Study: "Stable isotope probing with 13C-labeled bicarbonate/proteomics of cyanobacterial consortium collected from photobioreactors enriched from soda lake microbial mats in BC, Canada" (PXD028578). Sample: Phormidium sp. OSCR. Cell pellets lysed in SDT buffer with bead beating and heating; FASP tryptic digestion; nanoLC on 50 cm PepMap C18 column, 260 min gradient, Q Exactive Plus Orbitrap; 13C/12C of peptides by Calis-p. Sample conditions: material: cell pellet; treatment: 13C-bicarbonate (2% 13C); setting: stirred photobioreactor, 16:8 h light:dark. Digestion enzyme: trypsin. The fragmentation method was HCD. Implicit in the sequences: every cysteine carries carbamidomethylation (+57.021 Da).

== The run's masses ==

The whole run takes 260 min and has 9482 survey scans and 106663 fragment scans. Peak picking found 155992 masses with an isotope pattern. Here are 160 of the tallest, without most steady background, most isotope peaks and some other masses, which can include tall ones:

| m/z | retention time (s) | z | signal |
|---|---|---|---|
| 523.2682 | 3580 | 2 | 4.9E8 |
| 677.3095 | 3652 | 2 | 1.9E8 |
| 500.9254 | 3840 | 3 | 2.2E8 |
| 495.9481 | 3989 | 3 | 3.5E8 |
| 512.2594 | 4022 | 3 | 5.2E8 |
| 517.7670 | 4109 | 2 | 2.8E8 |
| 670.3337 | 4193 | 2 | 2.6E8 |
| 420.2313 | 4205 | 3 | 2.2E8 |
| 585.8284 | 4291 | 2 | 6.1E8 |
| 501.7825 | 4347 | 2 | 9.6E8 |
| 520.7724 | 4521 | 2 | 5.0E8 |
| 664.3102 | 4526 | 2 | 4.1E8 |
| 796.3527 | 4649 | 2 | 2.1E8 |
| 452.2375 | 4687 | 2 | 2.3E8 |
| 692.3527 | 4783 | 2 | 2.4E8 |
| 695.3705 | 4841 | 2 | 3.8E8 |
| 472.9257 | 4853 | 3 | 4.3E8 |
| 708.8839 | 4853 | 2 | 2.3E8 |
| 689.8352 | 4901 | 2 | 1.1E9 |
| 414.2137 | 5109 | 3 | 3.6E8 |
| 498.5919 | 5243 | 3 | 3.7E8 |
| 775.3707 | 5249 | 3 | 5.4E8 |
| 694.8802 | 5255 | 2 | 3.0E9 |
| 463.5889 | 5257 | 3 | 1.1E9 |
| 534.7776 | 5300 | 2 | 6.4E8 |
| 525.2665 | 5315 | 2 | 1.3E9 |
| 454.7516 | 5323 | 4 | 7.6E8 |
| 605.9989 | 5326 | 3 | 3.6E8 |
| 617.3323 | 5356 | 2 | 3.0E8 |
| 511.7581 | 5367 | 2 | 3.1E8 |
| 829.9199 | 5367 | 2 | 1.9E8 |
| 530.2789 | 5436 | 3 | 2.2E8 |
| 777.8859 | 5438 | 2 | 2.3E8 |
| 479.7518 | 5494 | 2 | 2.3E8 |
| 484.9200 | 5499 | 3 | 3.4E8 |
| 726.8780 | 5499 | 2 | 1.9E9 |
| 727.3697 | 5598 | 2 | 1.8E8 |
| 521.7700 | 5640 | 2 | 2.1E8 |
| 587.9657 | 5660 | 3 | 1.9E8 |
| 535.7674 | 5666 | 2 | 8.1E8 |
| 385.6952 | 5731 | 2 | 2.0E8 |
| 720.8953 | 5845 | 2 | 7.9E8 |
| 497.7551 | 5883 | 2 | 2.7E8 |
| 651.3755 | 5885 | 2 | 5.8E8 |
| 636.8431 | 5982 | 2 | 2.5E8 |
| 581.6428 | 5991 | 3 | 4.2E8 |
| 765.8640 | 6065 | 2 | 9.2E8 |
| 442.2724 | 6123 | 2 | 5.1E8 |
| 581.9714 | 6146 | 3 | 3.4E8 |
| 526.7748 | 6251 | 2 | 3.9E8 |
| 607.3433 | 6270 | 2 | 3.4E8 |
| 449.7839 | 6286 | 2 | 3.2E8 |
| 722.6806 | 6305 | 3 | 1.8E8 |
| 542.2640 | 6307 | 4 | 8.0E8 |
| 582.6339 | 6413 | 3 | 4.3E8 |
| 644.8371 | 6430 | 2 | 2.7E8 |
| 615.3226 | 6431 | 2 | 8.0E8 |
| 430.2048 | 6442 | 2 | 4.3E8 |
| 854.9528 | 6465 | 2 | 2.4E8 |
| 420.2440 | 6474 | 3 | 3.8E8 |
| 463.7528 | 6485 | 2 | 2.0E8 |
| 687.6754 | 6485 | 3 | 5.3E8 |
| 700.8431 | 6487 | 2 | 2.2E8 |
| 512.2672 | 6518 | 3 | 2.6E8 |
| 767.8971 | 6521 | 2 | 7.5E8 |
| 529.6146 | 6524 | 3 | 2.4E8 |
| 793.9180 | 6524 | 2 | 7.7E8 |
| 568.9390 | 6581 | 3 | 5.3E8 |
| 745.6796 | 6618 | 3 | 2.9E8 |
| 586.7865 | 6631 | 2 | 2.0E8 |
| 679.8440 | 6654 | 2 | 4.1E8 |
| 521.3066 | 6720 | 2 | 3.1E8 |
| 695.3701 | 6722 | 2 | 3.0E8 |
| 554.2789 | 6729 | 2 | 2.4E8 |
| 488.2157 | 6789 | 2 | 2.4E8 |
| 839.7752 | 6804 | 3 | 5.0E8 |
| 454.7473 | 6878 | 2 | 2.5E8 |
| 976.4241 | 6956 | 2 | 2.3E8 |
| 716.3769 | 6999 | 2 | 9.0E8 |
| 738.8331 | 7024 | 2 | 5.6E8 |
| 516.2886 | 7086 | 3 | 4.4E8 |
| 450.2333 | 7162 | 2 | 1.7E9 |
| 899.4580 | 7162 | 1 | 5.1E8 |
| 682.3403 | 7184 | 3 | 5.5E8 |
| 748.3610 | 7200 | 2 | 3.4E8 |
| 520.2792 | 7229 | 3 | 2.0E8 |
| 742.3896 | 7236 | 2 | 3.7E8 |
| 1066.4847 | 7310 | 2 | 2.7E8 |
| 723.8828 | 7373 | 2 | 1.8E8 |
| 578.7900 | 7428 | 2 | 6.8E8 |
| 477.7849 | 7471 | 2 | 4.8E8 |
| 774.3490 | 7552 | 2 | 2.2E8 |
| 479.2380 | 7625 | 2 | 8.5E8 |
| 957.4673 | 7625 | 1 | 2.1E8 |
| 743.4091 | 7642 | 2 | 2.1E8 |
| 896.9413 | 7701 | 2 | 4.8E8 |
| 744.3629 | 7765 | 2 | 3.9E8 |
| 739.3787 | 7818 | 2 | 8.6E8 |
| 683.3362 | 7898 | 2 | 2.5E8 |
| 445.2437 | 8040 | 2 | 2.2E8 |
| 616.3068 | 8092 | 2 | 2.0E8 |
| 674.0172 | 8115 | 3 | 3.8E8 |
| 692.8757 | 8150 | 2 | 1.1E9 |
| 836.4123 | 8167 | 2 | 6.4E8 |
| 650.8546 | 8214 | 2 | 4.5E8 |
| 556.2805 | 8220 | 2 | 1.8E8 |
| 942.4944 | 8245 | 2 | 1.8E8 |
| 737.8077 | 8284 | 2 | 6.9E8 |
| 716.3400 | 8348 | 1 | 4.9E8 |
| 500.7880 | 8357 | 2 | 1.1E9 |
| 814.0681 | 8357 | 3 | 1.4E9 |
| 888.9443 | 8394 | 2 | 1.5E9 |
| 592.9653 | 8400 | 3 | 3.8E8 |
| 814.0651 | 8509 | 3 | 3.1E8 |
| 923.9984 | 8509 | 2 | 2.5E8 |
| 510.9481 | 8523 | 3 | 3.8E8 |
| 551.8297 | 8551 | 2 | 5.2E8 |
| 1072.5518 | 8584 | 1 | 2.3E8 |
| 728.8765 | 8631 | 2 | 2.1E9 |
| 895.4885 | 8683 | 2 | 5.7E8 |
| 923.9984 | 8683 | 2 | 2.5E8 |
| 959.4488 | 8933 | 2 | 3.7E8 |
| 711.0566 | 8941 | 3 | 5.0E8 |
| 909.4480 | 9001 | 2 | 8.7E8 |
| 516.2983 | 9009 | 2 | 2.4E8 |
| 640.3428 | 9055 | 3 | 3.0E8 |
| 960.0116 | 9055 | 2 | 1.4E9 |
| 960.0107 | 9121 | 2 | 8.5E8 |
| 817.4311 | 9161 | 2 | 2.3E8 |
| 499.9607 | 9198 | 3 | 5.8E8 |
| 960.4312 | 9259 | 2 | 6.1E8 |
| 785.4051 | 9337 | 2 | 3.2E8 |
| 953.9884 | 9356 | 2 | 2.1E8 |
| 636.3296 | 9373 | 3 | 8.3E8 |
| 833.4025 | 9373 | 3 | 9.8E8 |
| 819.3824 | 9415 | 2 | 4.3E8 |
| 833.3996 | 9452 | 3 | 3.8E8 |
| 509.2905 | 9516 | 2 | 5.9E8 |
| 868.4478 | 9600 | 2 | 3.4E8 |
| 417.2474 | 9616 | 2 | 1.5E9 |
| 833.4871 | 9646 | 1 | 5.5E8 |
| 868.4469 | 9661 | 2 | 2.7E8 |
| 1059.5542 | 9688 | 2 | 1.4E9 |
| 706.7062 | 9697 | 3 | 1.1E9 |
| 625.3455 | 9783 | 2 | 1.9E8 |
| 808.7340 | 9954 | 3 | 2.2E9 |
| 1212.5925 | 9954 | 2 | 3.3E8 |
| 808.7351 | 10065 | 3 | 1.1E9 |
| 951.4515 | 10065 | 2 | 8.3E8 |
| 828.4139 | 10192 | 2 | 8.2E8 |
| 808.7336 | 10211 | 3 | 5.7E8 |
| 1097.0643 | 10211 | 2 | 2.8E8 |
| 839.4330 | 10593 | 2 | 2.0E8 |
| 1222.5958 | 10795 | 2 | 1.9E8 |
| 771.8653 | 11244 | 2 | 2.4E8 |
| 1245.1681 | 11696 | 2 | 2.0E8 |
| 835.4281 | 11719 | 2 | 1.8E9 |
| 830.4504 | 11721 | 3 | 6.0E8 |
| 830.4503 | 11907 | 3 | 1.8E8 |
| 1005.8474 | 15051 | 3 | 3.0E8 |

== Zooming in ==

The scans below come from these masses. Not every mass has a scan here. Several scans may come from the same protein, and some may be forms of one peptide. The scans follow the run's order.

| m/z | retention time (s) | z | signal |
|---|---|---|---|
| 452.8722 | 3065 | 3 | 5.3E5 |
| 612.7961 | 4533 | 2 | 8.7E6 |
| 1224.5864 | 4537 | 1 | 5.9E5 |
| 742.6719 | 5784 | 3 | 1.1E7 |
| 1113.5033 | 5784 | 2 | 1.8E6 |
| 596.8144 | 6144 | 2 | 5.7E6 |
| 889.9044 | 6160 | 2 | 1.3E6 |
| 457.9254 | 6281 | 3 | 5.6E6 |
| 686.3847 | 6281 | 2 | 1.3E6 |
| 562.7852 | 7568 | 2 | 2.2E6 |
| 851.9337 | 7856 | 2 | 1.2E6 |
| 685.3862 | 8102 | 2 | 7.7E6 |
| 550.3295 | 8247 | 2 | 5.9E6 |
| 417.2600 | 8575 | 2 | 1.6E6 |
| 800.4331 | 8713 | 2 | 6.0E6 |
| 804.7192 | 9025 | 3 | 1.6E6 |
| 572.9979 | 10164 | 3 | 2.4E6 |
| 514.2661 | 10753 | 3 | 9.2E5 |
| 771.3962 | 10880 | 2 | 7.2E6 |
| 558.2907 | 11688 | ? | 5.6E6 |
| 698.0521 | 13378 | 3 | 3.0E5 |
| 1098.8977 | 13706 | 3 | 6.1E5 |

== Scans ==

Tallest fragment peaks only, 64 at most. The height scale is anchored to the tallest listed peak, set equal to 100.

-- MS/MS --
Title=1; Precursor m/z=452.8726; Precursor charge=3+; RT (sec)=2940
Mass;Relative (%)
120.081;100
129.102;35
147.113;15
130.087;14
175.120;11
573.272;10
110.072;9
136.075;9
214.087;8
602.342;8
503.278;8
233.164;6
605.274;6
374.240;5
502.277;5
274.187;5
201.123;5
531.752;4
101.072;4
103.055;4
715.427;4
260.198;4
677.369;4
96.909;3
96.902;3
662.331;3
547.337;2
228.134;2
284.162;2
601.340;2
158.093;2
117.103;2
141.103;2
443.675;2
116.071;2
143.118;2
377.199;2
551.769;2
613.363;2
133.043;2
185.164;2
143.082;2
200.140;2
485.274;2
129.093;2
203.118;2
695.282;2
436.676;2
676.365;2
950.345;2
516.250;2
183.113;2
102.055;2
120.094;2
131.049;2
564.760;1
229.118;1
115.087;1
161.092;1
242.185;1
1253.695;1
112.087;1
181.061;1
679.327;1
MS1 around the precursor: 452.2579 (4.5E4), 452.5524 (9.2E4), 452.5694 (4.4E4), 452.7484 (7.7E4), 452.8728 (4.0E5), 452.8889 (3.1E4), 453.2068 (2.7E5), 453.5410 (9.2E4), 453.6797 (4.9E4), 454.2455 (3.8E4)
Top candidate: no peptide assigned

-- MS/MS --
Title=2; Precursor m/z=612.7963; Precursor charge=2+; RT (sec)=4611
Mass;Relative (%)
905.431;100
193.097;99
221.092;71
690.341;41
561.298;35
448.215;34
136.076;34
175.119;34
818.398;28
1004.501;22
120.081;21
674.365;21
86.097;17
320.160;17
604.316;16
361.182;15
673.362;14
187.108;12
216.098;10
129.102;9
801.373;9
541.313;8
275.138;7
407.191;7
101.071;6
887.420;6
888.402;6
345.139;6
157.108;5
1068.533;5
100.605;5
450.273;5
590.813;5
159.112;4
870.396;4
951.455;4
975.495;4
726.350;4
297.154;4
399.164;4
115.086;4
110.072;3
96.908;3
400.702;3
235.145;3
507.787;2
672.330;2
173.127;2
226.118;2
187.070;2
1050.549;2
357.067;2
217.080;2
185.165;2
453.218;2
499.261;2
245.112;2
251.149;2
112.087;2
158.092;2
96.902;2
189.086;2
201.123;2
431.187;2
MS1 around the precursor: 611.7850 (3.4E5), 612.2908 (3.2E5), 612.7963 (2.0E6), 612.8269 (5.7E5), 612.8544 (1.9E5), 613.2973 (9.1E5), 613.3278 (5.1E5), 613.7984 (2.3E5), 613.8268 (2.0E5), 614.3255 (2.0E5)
Top candidate: GYVSQELSGER
Estimated probability: 99%
Competing matches: none in contention
Peak assignments:
y1 175.119
y3 361.182
y4 448.215
y5 561.298
y6 690.341
y7 818.398
y8 905.431
y8(2+) 453.218
y9 1004.501
b2 221.092
b3 320.160
b4 407.191
y1-18 157.108
y1-17 158.092
y4-17 431.187
y6-18 672.330
y7-17 801.373
y7-18(2+) 400.702
y8-18 887.420
y8-17 888.402
a2 193.097
internal VS-28 159.112
internal LS-28 173.127
internal GE 187.070
internal VS 187.108
internal LS 201.123
internal SQ 216.098
internal SQE 345.139
L/I immonium 86.097
Q immonium 101.071
R-17 immonium 112.087
Y immonium 136.076

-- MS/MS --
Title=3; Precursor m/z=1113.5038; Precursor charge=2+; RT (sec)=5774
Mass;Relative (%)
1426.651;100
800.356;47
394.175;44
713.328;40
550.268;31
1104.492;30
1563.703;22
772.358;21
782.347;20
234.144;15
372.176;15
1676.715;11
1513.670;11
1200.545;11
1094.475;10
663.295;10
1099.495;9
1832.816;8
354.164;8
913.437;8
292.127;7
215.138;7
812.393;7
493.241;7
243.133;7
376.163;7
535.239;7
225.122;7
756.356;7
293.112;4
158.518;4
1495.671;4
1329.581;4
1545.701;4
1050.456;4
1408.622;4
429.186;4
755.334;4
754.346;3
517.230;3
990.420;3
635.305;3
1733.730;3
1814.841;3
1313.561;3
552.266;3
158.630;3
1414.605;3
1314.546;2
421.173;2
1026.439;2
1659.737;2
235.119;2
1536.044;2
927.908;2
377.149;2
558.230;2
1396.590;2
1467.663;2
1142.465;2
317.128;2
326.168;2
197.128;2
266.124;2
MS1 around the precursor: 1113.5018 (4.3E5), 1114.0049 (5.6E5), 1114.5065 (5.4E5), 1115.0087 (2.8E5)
Top candidate: ELEYQHPETGETVYGVCSK
Estimated probability: 99%
Competing matches: none in contention
Peak assignments:
y2 234.144
y3 394.175
y4 493.241
y5 550.268
y6 713.328
y7 812.393
y8 913.437
y10 1099.495
y11 1200.545
y12 1329.581
y13 1426.651
y14 1563.703
y14(2+) 782.347
y16(2+) 927.908
b2 243.133
b3 372.176
b4 535.239
b5 663.295
b6 800.356
b8 1026.439
b11 1313.561
b12 1414.605
b13 1513.670
b14 1676.715
b16 1832.816
y3-18 376.163
y3-17 377.149
y13-18 1408.622
y14-18 1545.701
b2-18 225.122
b3-18 354.164
b4-18 517.230
b12-18 1396.590
b13-18 1495.671
b14-17 1659.737
b16-18 1814.841
a2 215.138
a5 635.305
a6 772.358
parent-18(2+) 1104.492
internal HP 235.119
internal QH 266.124
internal YQ 292.127
internal EY 293.112
internal GVC 317.128
internal EYQ 421.173
internal YQH 429.186
internal EYQH 558.230

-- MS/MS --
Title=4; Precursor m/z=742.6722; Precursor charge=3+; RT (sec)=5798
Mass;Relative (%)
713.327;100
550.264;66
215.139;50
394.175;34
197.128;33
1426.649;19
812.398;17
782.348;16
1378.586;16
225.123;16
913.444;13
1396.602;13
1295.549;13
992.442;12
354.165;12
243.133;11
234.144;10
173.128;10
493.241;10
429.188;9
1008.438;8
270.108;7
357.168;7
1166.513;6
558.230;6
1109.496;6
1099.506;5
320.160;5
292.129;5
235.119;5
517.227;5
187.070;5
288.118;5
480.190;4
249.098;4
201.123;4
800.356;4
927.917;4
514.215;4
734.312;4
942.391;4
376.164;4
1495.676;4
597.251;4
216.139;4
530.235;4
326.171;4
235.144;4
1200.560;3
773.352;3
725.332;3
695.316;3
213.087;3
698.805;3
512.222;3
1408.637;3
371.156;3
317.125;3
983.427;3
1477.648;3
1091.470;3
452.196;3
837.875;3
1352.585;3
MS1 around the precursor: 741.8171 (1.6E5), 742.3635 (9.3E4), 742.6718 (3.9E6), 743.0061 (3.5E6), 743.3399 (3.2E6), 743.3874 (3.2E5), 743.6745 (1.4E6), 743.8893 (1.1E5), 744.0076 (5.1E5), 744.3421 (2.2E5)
Same neutral mass as scan 3, in a different charge state and at about the same time. Recurring here: scan 3's y5, y6, y7, y8, y10, y11, y13 and y16(2+).
Top candidate: ELEYQHPETGETVYGVCSK
Estimated probability: 99%
Competing matches: none in contention
Peak assignments:
y2 234.144
y3 394.175
y4 493.241
y5 550.264
y6 713.327
y6(2+) 357.168
y7 812.398
y8 913.444
y10 1099.506
y11 1200.560
y13 1426.649
y16(2+) 927.917
y17(2+) 992.442
b2 243.133
b6 800.356
y3-18 376.164
y6-18 695.316
y13-18 1408.637
y14-18(2+) 773.352
y15-17(2+) 837.875
y17-18(2+) 983.427
b2-18 225.123
b3-18 354.165
b4-18 517.227
b8-18 1008.438
b9-18 1109.496
b10-18 1166.513
b11-18 1295.549
b12-18 1396.602
b12-18(2+) 698.805
b13-18 1495.676
a2 215.139
internal TV-28 173.128
internal GE 187.070
internal TV 201.123
internal HP 235.119
internal ETG-18 270.108
internal ETG 288.118
internal YQ 292.129
internal GVC 317.125
internal VYG 320.160
internal YQH 429.188
internal YGVC 480.190
internal PETGE 514.215
internal EYQH 558.230

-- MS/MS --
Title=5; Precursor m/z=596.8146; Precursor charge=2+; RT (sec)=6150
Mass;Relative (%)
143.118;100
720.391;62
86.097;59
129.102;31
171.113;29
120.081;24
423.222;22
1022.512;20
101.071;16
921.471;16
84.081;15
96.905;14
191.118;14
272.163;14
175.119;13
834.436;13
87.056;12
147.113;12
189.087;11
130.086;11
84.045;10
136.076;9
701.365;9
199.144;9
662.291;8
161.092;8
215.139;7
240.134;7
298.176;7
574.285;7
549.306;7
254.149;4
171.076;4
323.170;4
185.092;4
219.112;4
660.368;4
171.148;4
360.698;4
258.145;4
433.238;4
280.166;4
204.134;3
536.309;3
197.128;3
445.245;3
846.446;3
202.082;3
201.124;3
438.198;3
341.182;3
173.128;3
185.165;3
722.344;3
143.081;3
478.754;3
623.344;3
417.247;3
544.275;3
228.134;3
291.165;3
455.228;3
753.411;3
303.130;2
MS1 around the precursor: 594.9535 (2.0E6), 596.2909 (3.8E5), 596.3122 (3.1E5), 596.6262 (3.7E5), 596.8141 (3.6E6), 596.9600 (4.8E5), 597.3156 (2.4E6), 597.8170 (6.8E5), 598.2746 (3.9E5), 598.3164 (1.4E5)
Top candidate: GITSNPSIFEK
Estimated probability: 99%
Competing matches: none in contention
Peak assignments:
y1 147.113
y3 423.222
y4 536.309
y5 623.344
y6 720.391
y6(2+) 360.698
y7 834.436
y8 921.471
y9 1022.512
b2 171.113
b3 272.163
y1-18 129.102
y1-17 130.086
y2-18 258.145
b3-18 254.149
b4-18 341.182
b5-18 455.228
a2 143.118
internal TS-28 161.092
internal TS-18 171.076
internal SI-28 173.128
internal PS 185.092
internal TS 189.087
internal IT-18 197.128
internal SI 201.124
internal SN 202.082
internal IT 215.139
internal PSI-18 280.166
internal PSI 298.176
internal TSN 303.130
internal PSIF 445.245
internal PSIFE 574.285
E-18 immonium 84.045
K-17 immonium 84.081
L/I immonium 86.097
N immonium 87.056
F immonium 120.081

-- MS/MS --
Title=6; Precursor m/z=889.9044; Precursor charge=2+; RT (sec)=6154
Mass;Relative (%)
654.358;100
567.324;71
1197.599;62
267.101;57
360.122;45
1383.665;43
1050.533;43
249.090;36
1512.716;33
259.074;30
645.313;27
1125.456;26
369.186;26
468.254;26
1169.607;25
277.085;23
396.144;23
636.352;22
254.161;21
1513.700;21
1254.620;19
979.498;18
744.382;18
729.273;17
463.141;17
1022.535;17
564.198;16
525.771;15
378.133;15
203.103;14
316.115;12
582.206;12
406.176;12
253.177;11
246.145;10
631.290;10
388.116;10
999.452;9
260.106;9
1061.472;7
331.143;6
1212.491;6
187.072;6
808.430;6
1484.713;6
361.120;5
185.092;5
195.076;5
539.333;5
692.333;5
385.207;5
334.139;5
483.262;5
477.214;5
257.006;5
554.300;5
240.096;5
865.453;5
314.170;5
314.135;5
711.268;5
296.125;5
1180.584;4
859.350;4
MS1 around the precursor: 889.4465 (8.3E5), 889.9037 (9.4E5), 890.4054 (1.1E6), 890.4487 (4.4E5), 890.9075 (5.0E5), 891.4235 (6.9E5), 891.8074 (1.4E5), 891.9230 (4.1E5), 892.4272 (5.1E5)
Top candidate: RPDVVSPGGNAFGEEM[Oxidation]T
Estimated probability: 99%
Competing matches: none in contention
Peak assignments:
y2 267.101
y3 396.144
y5 582.206
y6 729.273
y11 1125.456
y12 1212.491
b2 254.161
b3 369.186
b4 468.254
b5 567.324
b6 654.358
b8 808.430
b9 865.453
b10 979.498
b11 1050.533
b11(2+) 525.771
b12 1197.599
b13 1254.620
b14 1383.665
b14(2+) 692.333
b15 1512.716
y2-64 203.103
y2-18 249.090
y3-18 378.133
y5-18 564.198
y6-18 711.268
b6-18 636.352
b12-17 1180.584
a5 539.333
a11 1022.535
a12 1169.607
a15 1484.713
internal SP 185.092
internal GE 187.072
internal EM[Oxidation]-18 259.074
internal EM[Oxidation] 277.085
internal DVV 314.170
internal GEE 316.115
internal FGE 334.139

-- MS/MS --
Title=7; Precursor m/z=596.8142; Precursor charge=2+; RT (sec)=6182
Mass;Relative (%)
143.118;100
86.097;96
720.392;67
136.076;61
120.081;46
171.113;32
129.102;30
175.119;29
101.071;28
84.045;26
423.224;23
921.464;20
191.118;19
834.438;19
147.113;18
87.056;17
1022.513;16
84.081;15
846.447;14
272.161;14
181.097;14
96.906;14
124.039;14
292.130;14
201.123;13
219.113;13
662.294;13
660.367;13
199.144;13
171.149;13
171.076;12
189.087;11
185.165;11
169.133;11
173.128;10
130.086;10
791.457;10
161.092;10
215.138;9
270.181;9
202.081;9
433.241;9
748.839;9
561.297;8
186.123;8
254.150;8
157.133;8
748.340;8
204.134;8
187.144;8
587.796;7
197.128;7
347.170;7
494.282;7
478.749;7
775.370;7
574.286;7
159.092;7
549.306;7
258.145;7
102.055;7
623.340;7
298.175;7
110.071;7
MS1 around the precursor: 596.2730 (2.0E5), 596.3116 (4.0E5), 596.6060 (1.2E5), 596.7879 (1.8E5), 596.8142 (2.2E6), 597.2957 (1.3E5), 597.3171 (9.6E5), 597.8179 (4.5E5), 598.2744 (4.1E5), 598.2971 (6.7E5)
The same precursor as scan 5. Shared peaks include that scan's b3, y1, y3, y5, y6, y7, y8 and y9.
Top candidate: GITSNPSIFEK
Estimated probability: 99%
Competing matches: none in contention
Peak assignments:
y1 147.113
y3 423.224
y5 623.340
y6 720.392
y7 834.438
y8 921.464
y9 1022.513
b2 171.113
b3 272.161
y1-18 129.102
y1-17 130.086
y2-18 258.145
b3-18 254.150
a2 143.118
internal TS-28 161.092
internal TS-18 171.076
internal SI-28 173.128
internal IT-28 187.144
internal TS 189.087
internal IT-18 197.128
internal SI 201.123
internal SN 202.081
internal IT 215.138
internal PSI 298.175
internal PSIFE 574.286
E-18 immonium 84.045
K-17 immonium 84.081
L/I immonium 86.097
N immonium 87.056
E immonium 102.055
F immonium 120.081

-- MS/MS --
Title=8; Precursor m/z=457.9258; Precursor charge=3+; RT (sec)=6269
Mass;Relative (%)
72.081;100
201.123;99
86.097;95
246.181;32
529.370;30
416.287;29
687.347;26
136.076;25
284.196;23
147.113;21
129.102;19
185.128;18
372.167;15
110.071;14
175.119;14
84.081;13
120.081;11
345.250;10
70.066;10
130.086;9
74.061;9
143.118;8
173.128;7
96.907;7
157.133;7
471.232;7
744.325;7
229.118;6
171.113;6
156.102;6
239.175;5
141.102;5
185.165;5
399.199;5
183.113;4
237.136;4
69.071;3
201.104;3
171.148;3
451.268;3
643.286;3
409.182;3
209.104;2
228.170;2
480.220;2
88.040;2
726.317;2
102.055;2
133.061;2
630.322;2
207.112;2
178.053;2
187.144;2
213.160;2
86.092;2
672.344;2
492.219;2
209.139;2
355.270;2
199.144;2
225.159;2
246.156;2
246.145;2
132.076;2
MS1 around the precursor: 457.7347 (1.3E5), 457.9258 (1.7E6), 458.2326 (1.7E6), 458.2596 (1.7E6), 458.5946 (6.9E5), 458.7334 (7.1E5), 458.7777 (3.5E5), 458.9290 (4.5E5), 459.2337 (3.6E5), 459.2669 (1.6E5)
Top candidate: YAHVGDTVIAVVK
Estimated probability: 99%
Competing matches: none in contention
Peak assignments:
y1 147.113
y1(2+) 74.061
y2 246.181
y3 345.250
y3(2+) 173.128
y4 416.287
y5 529.370
y9(2+) 451.268
b3 372.167
b4 471.232
b6 643.286
b7 744.325
y1-18 129.102
y1-17 130.086
y2-18 228.170
b7-18 726.317
a2 207.112
internal AV-28 143.118
internal IA-28 157.133
internal AV 171.113
internal VV-28 171.148
internal TV-18 183.113
internal IA 185.128
internal VI-28 185.165
internal VV 199.144
internal TV 201.123
internal AH 209.104
internal HV-28 209.139
internal VI 213.160
internal HV 237.136
internal VIA 284.196
internal HVGD 409.182
V immonium 72.081
K-17 immonium 84.081
L/I immonium 86.097
D immonium 88.040
H immonium 110.071
Y immonium 136.076

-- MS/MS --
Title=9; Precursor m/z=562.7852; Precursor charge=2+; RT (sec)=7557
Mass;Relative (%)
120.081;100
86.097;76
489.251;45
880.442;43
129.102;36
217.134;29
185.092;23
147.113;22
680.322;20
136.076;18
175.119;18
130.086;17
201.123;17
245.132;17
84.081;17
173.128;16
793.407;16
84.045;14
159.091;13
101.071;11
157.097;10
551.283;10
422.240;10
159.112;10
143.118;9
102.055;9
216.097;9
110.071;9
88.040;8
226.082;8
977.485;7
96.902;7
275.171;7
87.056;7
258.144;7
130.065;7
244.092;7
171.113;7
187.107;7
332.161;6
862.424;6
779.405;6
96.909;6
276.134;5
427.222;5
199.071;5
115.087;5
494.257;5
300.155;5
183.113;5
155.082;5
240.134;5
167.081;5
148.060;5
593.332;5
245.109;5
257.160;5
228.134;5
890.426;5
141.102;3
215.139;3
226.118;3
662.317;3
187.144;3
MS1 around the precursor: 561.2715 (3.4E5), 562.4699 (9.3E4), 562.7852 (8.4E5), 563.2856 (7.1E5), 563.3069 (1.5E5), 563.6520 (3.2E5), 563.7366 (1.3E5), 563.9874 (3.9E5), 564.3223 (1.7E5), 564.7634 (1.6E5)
Top candidate: none found

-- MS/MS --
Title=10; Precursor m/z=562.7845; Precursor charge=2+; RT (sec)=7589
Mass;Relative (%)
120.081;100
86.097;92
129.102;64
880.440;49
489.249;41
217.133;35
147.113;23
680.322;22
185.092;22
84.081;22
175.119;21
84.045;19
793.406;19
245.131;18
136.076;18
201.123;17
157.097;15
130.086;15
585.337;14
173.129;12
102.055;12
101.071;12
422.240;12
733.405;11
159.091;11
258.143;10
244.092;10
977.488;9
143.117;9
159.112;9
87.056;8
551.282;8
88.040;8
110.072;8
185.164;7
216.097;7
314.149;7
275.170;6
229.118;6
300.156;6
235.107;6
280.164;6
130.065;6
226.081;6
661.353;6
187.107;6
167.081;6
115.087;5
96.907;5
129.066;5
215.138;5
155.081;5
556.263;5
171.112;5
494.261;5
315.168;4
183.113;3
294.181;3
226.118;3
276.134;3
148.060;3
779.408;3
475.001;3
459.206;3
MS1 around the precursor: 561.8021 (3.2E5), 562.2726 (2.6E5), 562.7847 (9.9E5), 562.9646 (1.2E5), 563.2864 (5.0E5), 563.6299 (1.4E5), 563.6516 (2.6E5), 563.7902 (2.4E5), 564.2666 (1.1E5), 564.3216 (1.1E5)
Top candidate: none found

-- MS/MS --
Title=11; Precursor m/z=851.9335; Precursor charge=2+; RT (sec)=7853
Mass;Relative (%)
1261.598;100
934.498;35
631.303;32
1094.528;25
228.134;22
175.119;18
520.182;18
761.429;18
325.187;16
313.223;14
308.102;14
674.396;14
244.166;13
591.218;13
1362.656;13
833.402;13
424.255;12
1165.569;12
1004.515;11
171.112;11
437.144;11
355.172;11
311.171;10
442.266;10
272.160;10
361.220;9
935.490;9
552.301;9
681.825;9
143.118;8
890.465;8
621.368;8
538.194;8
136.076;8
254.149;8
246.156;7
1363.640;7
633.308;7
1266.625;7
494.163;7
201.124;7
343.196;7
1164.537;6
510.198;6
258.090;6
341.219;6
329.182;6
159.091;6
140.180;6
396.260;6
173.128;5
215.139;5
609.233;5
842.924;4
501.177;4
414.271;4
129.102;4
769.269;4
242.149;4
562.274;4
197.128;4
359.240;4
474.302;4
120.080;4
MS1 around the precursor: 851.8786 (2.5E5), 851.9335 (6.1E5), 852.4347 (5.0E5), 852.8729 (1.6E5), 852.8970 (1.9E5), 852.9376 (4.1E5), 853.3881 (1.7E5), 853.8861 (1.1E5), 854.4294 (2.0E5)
Top candidate: VAGLTPCNESPAFIAR
Estimated probability: 99%
Competing matches: none in contention
Peak assignments:
y1 175.119
y2 246.156
y3 359.240
y6 674.396
y7 761.429
y8 890.465
y9 1004.515
y10 1164.537
y11 1261.598
y11(2+) 631.303
y12 1362.656
y12(2+) 681.825
b2 171.112
b3 228.134
b4 341.219
b5 442.266
b5-18 424.255
a2 143.118
a4 313.223
a5 414.271
parent-18(2+) 842.924
internal LT-18 197.128
internal LT 215.139
internal AGL 242.149
internal GLT-18 254.149
internal PC 258.090
internal GLT 272.160
internal AGLT 343.196
internal PCNE 501.177
F immonium 120.080

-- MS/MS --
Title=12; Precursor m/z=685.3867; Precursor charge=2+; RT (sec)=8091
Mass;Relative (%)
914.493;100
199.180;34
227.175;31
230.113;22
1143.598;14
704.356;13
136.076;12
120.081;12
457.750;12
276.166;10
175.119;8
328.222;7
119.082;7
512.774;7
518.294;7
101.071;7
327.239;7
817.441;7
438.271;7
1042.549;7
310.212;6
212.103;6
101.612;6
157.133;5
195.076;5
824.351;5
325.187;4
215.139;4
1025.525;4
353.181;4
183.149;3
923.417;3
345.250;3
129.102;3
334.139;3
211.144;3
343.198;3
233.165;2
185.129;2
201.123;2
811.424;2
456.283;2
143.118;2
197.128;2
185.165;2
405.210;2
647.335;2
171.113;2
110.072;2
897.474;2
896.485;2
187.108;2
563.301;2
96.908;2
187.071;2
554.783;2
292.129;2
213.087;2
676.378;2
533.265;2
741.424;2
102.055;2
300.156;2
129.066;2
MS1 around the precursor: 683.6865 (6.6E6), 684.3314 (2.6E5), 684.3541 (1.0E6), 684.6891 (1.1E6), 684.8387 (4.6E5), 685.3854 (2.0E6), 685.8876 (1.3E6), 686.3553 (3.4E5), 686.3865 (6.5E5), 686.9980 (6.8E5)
Top candidate: LLTQPLGELE[Methyl]SR
Estimated probability: 75%
Competing matches: LLTQPLGELESR[Methyl] (prob. 10%); something unlisted (prob. 15%)
Peak assignments (top candidate):
y1 175.119
y3 405.210
y4 518.294
y5 647.335
y6 704.356
y7 817.441
y8 914.493
y8(2+) 457.750
y9 1042.549
y10 1143.598
b2 227.175
b3 328.222
b4 456.283
y8-18 896.485
y8-17 897.474
y9-17 1025.525
y9-18(2+) 512.774
y10-18(2+) 563.301
b3-18 310.212
b4-18 438.271
a2 199.180
parent-18(2+) 676.378
internal LG-28 143.118
internal LG 171.113
internal PL-28 183.149
internal GE 187.071
internal LT-18 197.128
internal PL 211.144
internal TQ-18 212.103
internal LT 215.139
internal TQ 230.113
internal LGE 300.156
internal LTQ-18 325.187
internal LTQ 343.198
Q immonium 101.071
E immonium 102.055

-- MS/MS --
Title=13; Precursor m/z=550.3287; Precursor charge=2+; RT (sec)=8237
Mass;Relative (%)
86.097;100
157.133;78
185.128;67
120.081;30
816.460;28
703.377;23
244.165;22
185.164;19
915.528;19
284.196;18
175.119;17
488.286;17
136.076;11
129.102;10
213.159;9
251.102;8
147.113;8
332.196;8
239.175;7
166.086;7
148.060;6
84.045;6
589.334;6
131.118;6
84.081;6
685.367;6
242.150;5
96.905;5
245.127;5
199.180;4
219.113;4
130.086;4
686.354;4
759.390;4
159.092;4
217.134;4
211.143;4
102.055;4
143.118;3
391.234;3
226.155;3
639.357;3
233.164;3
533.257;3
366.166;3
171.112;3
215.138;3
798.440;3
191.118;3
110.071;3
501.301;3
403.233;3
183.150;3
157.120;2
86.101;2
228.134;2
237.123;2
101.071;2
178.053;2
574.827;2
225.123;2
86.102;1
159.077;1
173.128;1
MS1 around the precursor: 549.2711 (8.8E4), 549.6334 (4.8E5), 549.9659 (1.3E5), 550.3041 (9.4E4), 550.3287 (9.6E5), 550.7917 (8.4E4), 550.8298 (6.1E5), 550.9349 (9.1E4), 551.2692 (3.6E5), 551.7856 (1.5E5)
Top candidate: ALVLNTPFPK
Estimated probability: 99%
Competing matches: none in contention
Peak assignments:
y1 147.113
y2 244.165
y3 391.234
y4 488.286
y5 589.334
y6 703.377
y7 816.460
y8 915.528
b2 185.128
b3 284.196
y1-18 129.102
y1-17 130.086
y2-18 226.155
y6-18 685.367
y6-17 686.354
a2 157.133
internal LV-28 185.164
internal LV 213.159
internal PF-28 217.134
internal LN 228.134
internal PF 245.127
K-17 immonium 84.081
L/I immonium 86.097
F immonium 120.081

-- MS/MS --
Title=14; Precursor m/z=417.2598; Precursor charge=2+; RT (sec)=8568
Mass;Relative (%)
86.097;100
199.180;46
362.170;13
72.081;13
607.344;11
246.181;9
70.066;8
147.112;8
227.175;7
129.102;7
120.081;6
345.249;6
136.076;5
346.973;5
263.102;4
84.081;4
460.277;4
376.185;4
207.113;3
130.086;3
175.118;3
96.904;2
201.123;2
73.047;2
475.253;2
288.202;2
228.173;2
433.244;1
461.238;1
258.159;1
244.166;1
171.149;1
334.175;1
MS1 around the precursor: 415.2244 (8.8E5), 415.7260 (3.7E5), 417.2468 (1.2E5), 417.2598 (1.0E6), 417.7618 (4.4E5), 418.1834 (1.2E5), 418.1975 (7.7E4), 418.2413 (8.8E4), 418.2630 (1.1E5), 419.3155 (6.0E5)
Top candidate: LLFDVVK
Estimated probability: 98%
Competing matches: none in contention
Peak assignments:
y1 147.112
y2 246.181
y3 345.249
y4 460.277
y5 607.344
b2 227.175
y1-18 129.102
y1-17 130.086
y2-18 228.173
a2 199.180
internal FD 263.102
internal FDV 362.170
internal LFD 376.185
internal FDVV 461.238
internal LFDV 475.253
V immonium 72.081
K-17 immonium 84.081
L/I immonium 86.097
F immonium 120.081

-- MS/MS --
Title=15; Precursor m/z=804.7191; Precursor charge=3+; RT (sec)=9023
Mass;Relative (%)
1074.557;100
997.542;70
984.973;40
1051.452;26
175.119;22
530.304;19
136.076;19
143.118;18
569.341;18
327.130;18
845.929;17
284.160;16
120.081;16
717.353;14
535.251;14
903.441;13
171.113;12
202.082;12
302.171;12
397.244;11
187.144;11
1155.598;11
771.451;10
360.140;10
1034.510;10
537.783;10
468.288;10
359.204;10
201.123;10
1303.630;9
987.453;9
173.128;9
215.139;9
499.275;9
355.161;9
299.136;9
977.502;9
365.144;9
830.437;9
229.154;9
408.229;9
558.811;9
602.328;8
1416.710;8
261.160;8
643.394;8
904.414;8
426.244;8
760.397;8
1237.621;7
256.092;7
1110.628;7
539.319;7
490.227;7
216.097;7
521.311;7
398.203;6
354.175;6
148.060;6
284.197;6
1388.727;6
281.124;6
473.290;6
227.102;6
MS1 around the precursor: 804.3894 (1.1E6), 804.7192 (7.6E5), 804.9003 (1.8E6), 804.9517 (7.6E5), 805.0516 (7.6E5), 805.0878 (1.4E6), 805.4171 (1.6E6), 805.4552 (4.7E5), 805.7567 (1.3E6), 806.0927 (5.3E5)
Top candidate: EGSAVYDTFNPDRIVLGSNSDR
Estimated probability: 90%
Competing matches: none in contention
Peak assignments:
y1 175.119
y10(2+) 558.811
y15(2+) 845.929
y16(2+) 903.441
y17(2+) 984.973
y18(2+) 1034.510
b3-18 256.092
b4-18 327.130
internal GSA 216.097
F immonium 120.081
Y immonium 136.076

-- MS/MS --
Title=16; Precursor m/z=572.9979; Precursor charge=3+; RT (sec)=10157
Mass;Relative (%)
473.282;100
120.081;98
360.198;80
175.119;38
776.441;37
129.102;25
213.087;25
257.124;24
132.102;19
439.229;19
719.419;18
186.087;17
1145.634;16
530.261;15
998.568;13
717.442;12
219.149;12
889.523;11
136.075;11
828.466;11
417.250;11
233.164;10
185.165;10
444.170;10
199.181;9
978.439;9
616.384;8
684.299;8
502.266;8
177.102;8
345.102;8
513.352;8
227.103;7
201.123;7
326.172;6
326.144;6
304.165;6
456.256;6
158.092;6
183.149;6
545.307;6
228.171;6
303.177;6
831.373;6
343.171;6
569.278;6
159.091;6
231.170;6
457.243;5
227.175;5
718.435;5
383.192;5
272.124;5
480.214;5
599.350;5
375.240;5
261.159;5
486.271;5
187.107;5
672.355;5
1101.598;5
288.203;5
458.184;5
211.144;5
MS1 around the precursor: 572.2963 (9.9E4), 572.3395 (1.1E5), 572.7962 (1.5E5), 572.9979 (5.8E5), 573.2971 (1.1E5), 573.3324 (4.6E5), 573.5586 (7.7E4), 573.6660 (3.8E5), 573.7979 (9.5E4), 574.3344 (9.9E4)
Top candidate: VKFIQPDLGFVLGQR
Estimated probability: 98%
Competing matches: none in contention
Peak assignments:
y1 175.119
y2 303.177
y3 360.198
y4 473.282
y6 719.419
y7 776.441
y8 889.523
y10 1101.598
b2 228.171
b3 375.240
b5 616.384
b7 828.466
b9 998.568
b10 1145.634
y1-17 158.092
y3-17 343.171
y4-17 456.256
b2-17 211.144
b5-17 599.350
internal GQ 186.087
internal PD 213.087
internal FI-28 233.164
internal FI 261.159
internal GFV 304.165
internal PDL 326.172
internal PDLG 383.192
internal LGFV 417.250
internal FIQP 486.271
internal PDLGF 530.261
F immonium 120.081

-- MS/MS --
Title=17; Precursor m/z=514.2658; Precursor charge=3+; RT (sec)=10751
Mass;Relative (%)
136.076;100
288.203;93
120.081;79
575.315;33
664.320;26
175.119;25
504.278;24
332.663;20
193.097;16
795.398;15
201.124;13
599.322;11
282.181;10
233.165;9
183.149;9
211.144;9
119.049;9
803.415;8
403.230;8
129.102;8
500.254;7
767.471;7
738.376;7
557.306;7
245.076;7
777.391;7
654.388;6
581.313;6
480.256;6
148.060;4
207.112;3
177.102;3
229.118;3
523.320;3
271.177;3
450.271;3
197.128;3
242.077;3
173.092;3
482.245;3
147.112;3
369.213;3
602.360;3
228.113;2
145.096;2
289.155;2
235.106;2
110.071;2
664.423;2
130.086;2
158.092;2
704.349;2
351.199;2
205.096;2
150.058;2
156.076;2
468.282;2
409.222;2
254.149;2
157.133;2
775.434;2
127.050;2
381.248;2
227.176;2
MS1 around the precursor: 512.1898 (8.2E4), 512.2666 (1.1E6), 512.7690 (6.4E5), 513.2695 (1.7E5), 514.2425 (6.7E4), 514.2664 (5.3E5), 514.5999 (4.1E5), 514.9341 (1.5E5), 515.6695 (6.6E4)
Top candidate: VPLASMFGYATDIR
Estimated probability: 99%
Competing matches: none in contention
Peak assignments:
y1 175.119
y2 288.203
y3 403.230
y4 504.278
y5 575.315
y6 738.376
y7 795.398
b2 197.128
b4 381.248
b5 468.282
b6 599.322
b8 803.415
y1-17 158.092
y2-17 271.177
y5-18 557.306
y7-18 777.391
y12-17(2+) 664.320
b5-18 450.271
b6-18 581.313
internal AT-28 145.096
internal AT 173.092
internal FG-28 177.102
internal PL-28 183.149
internal DI-28 201.124
internal FG 205.096
internal YA-28 207.112
internal PL 211.144
internal DI 229.118
internal YA 235.106
internal PLA 282.181
internal PLAS 369.213
internal PLASM 500.254
F immonium 120.081
Y immonium 136.076

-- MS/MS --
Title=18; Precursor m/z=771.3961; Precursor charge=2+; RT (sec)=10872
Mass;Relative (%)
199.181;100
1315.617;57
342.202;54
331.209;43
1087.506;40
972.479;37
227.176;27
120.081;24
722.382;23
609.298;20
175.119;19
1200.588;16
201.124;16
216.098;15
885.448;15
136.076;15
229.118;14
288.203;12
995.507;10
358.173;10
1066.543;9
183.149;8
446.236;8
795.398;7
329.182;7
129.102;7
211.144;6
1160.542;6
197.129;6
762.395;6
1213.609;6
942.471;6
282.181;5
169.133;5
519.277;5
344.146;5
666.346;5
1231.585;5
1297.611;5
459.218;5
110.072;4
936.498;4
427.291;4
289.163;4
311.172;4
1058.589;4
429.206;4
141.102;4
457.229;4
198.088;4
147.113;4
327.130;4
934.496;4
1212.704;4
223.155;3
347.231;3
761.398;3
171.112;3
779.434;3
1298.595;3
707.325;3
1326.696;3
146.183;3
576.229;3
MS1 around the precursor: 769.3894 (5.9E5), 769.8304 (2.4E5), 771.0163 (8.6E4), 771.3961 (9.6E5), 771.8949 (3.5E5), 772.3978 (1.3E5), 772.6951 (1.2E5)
Top candidate: VPLASMFGYATDIR as its M+1 isotope
Estimated probability: 60%
Competing matches: something unlisted (prob. 40%)
Peak assignments:
y1 175.119
y2 288.203
y7 795.398
y8 942.471
y10 1160.542
y11 1231.585
b2 197.129
a2 169.133
F immonium 120.081
Y immonium 136.076

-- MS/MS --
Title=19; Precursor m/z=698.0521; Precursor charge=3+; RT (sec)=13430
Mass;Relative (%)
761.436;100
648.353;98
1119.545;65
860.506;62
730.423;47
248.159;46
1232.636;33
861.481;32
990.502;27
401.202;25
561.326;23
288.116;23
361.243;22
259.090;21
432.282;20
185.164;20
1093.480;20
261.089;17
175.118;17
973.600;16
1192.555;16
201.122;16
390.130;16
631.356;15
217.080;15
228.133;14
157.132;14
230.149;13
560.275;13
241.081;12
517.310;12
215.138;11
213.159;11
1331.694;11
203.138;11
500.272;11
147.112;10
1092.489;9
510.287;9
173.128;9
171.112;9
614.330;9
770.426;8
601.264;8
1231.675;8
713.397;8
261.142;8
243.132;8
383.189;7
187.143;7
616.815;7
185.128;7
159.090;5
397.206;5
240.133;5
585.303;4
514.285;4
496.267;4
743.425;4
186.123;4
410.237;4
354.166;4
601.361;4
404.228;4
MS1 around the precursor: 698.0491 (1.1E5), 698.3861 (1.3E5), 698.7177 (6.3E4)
Top candidate: KQFINVMEELVLSEAITK
Estimated probability: 99%
Competing matches: none in contention
Peak assignments:
y1 147.112
y2 248.159
y3 361.243
y4 432.282
y5 561.326
y6 648.353
y7 761.436
y8 860.506
y9 973.600
y11 1231.675
b3 404.228
b4 517.310
b5 631.356
b6 730.423
b8 990.502
b9 1119.545
b9(2+) 560.275
b10 1232.636
b10(2+) 616.815
b11 1331.694
y2-18 230.149
y7-18 743.425
b2-17 240.133
b5-17 614.330
b6-17 713.397
internal AI-28 157.132
internal LS-28 173.128
internal AI 185.128
internal LV-28 185.164
internal IT-28 187.143
internal LS 201.122
internal LV 213.159
internal IT 215.138
internal SE 217.080
internal IN 228.133
internal EE-18 241.081
internal EL 243.132
internal EE 259.090
internal ME 261.089
internal SEA 288.116
internal MEE 390.130
internal LSEA 401.202

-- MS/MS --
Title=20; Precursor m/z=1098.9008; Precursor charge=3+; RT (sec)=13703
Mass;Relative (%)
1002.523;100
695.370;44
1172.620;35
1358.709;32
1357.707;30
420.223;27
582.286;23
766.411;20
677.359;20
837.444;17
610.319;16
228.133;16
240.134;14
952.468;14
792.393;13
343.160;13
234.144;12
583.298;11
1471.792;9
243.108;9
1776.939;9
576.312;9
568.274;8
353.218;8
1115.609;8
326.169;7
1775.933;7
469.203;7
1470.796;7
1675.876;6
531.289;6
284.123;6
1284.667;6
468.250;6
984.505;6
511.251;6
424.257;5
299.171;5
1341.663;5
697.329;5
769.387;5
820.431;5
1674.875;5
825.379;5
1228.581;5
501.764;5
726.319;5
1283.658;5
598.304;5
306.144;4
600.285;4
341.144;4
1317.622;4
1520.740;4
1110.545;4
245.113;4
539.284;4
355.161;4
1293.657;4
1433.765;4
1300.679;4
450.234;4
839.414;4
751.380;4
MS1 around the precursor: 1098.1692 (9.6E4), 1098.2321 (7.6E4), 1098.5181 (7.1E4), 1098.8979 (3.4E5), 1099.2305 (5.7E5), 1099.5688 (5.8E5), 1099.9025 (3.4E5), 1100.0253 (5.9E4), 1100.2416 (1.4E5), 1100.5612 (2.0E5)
Top candidate: NLDPAALAADPENQVTGFLGQGLPLDTGVWSK
Estimated probability: 90%
Competing matches: none in contention
Peak assignments:
y2 234.144
y3 420.223
y5 576.312
y6 677.359
y7 792.393
y9 1002.523
y9(2+) 501.764
y10 1115.609
y11 1172.620
y12 1300.679
y13 1357.707
y14 1470.796
y16 1674.875
y17 1775.933
b2 228.133
b3 343.160
b5 511.251
b6 582.286
b7 695.370
b8 766.411
b9 837.444
b10 952.468
y9-18 984.505
y12-17 1283.658
internal PAA 240.134
internal NQ 243.108
internal DPA 284.123
internal LGQ 299.171
internal TGF 306.144
internal LDP 326.169
internal PEN 341.144
internal PAAL 353.218
internal DPAA 355.161
internal PAALA 424.257
internal PENQ 469.203
internal PENQV 568.274
y12-17+i 1284.667
y13+i 1358.709
y14+i 1471.792
y16+i 1675.876
y17+i 1776.939

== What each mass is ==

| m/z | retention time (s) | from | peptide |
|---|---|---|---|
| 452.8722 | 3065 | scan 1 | unknown |
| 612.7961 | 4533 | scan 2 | GYVSQELSGER |
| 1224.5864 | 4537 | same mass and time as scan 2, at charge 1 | GYVSQELSGER |
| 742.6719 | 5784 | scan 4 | ELEYQHPETGETVYGVCSK |
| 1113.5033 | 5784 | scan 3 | ELEYQHPETGETVYGVCSK |
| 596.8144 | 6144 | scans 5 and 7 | GITSNPSIFEK |
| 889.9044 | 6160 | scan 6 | RPDVVSPGGNAFGEEM[Oxidation]T |
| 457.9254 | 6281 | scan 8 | YAHVGDTVIAVVK |
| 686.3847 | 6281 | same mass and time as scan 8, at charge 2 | YAHVGDTVIAVVK |
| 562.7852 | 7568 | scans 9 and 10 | unknown |
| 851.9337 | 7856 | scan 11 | VAGLTPCNESPAFIAR |
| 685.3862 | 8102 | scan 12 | LLTQPLGELE[Methyl]SR (site uncertain) |
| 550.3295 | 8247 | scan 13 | ALVLNTPFPK |
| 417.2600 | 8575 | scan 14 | LLFDVVK |
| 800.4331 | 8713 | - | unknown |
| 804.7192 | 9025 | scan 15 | EGSAVYDTFNPDRIVLGSNSDR |
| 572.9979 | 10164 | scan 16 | VKFIQPDLGFVLGQR |
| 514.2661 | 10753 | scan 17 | VPLASMFGYATDIR |
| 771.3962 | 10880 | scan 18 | VPLASMFGYATDIR as its M+1 isotope (uncertain) |
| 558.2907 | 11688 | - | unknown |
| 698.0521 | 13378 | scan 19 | KQFINVMEELVLSEAITK |
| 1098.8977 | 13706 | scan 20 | NLDPAALAADPENQVTGFLGQGLPLDTGVWSK |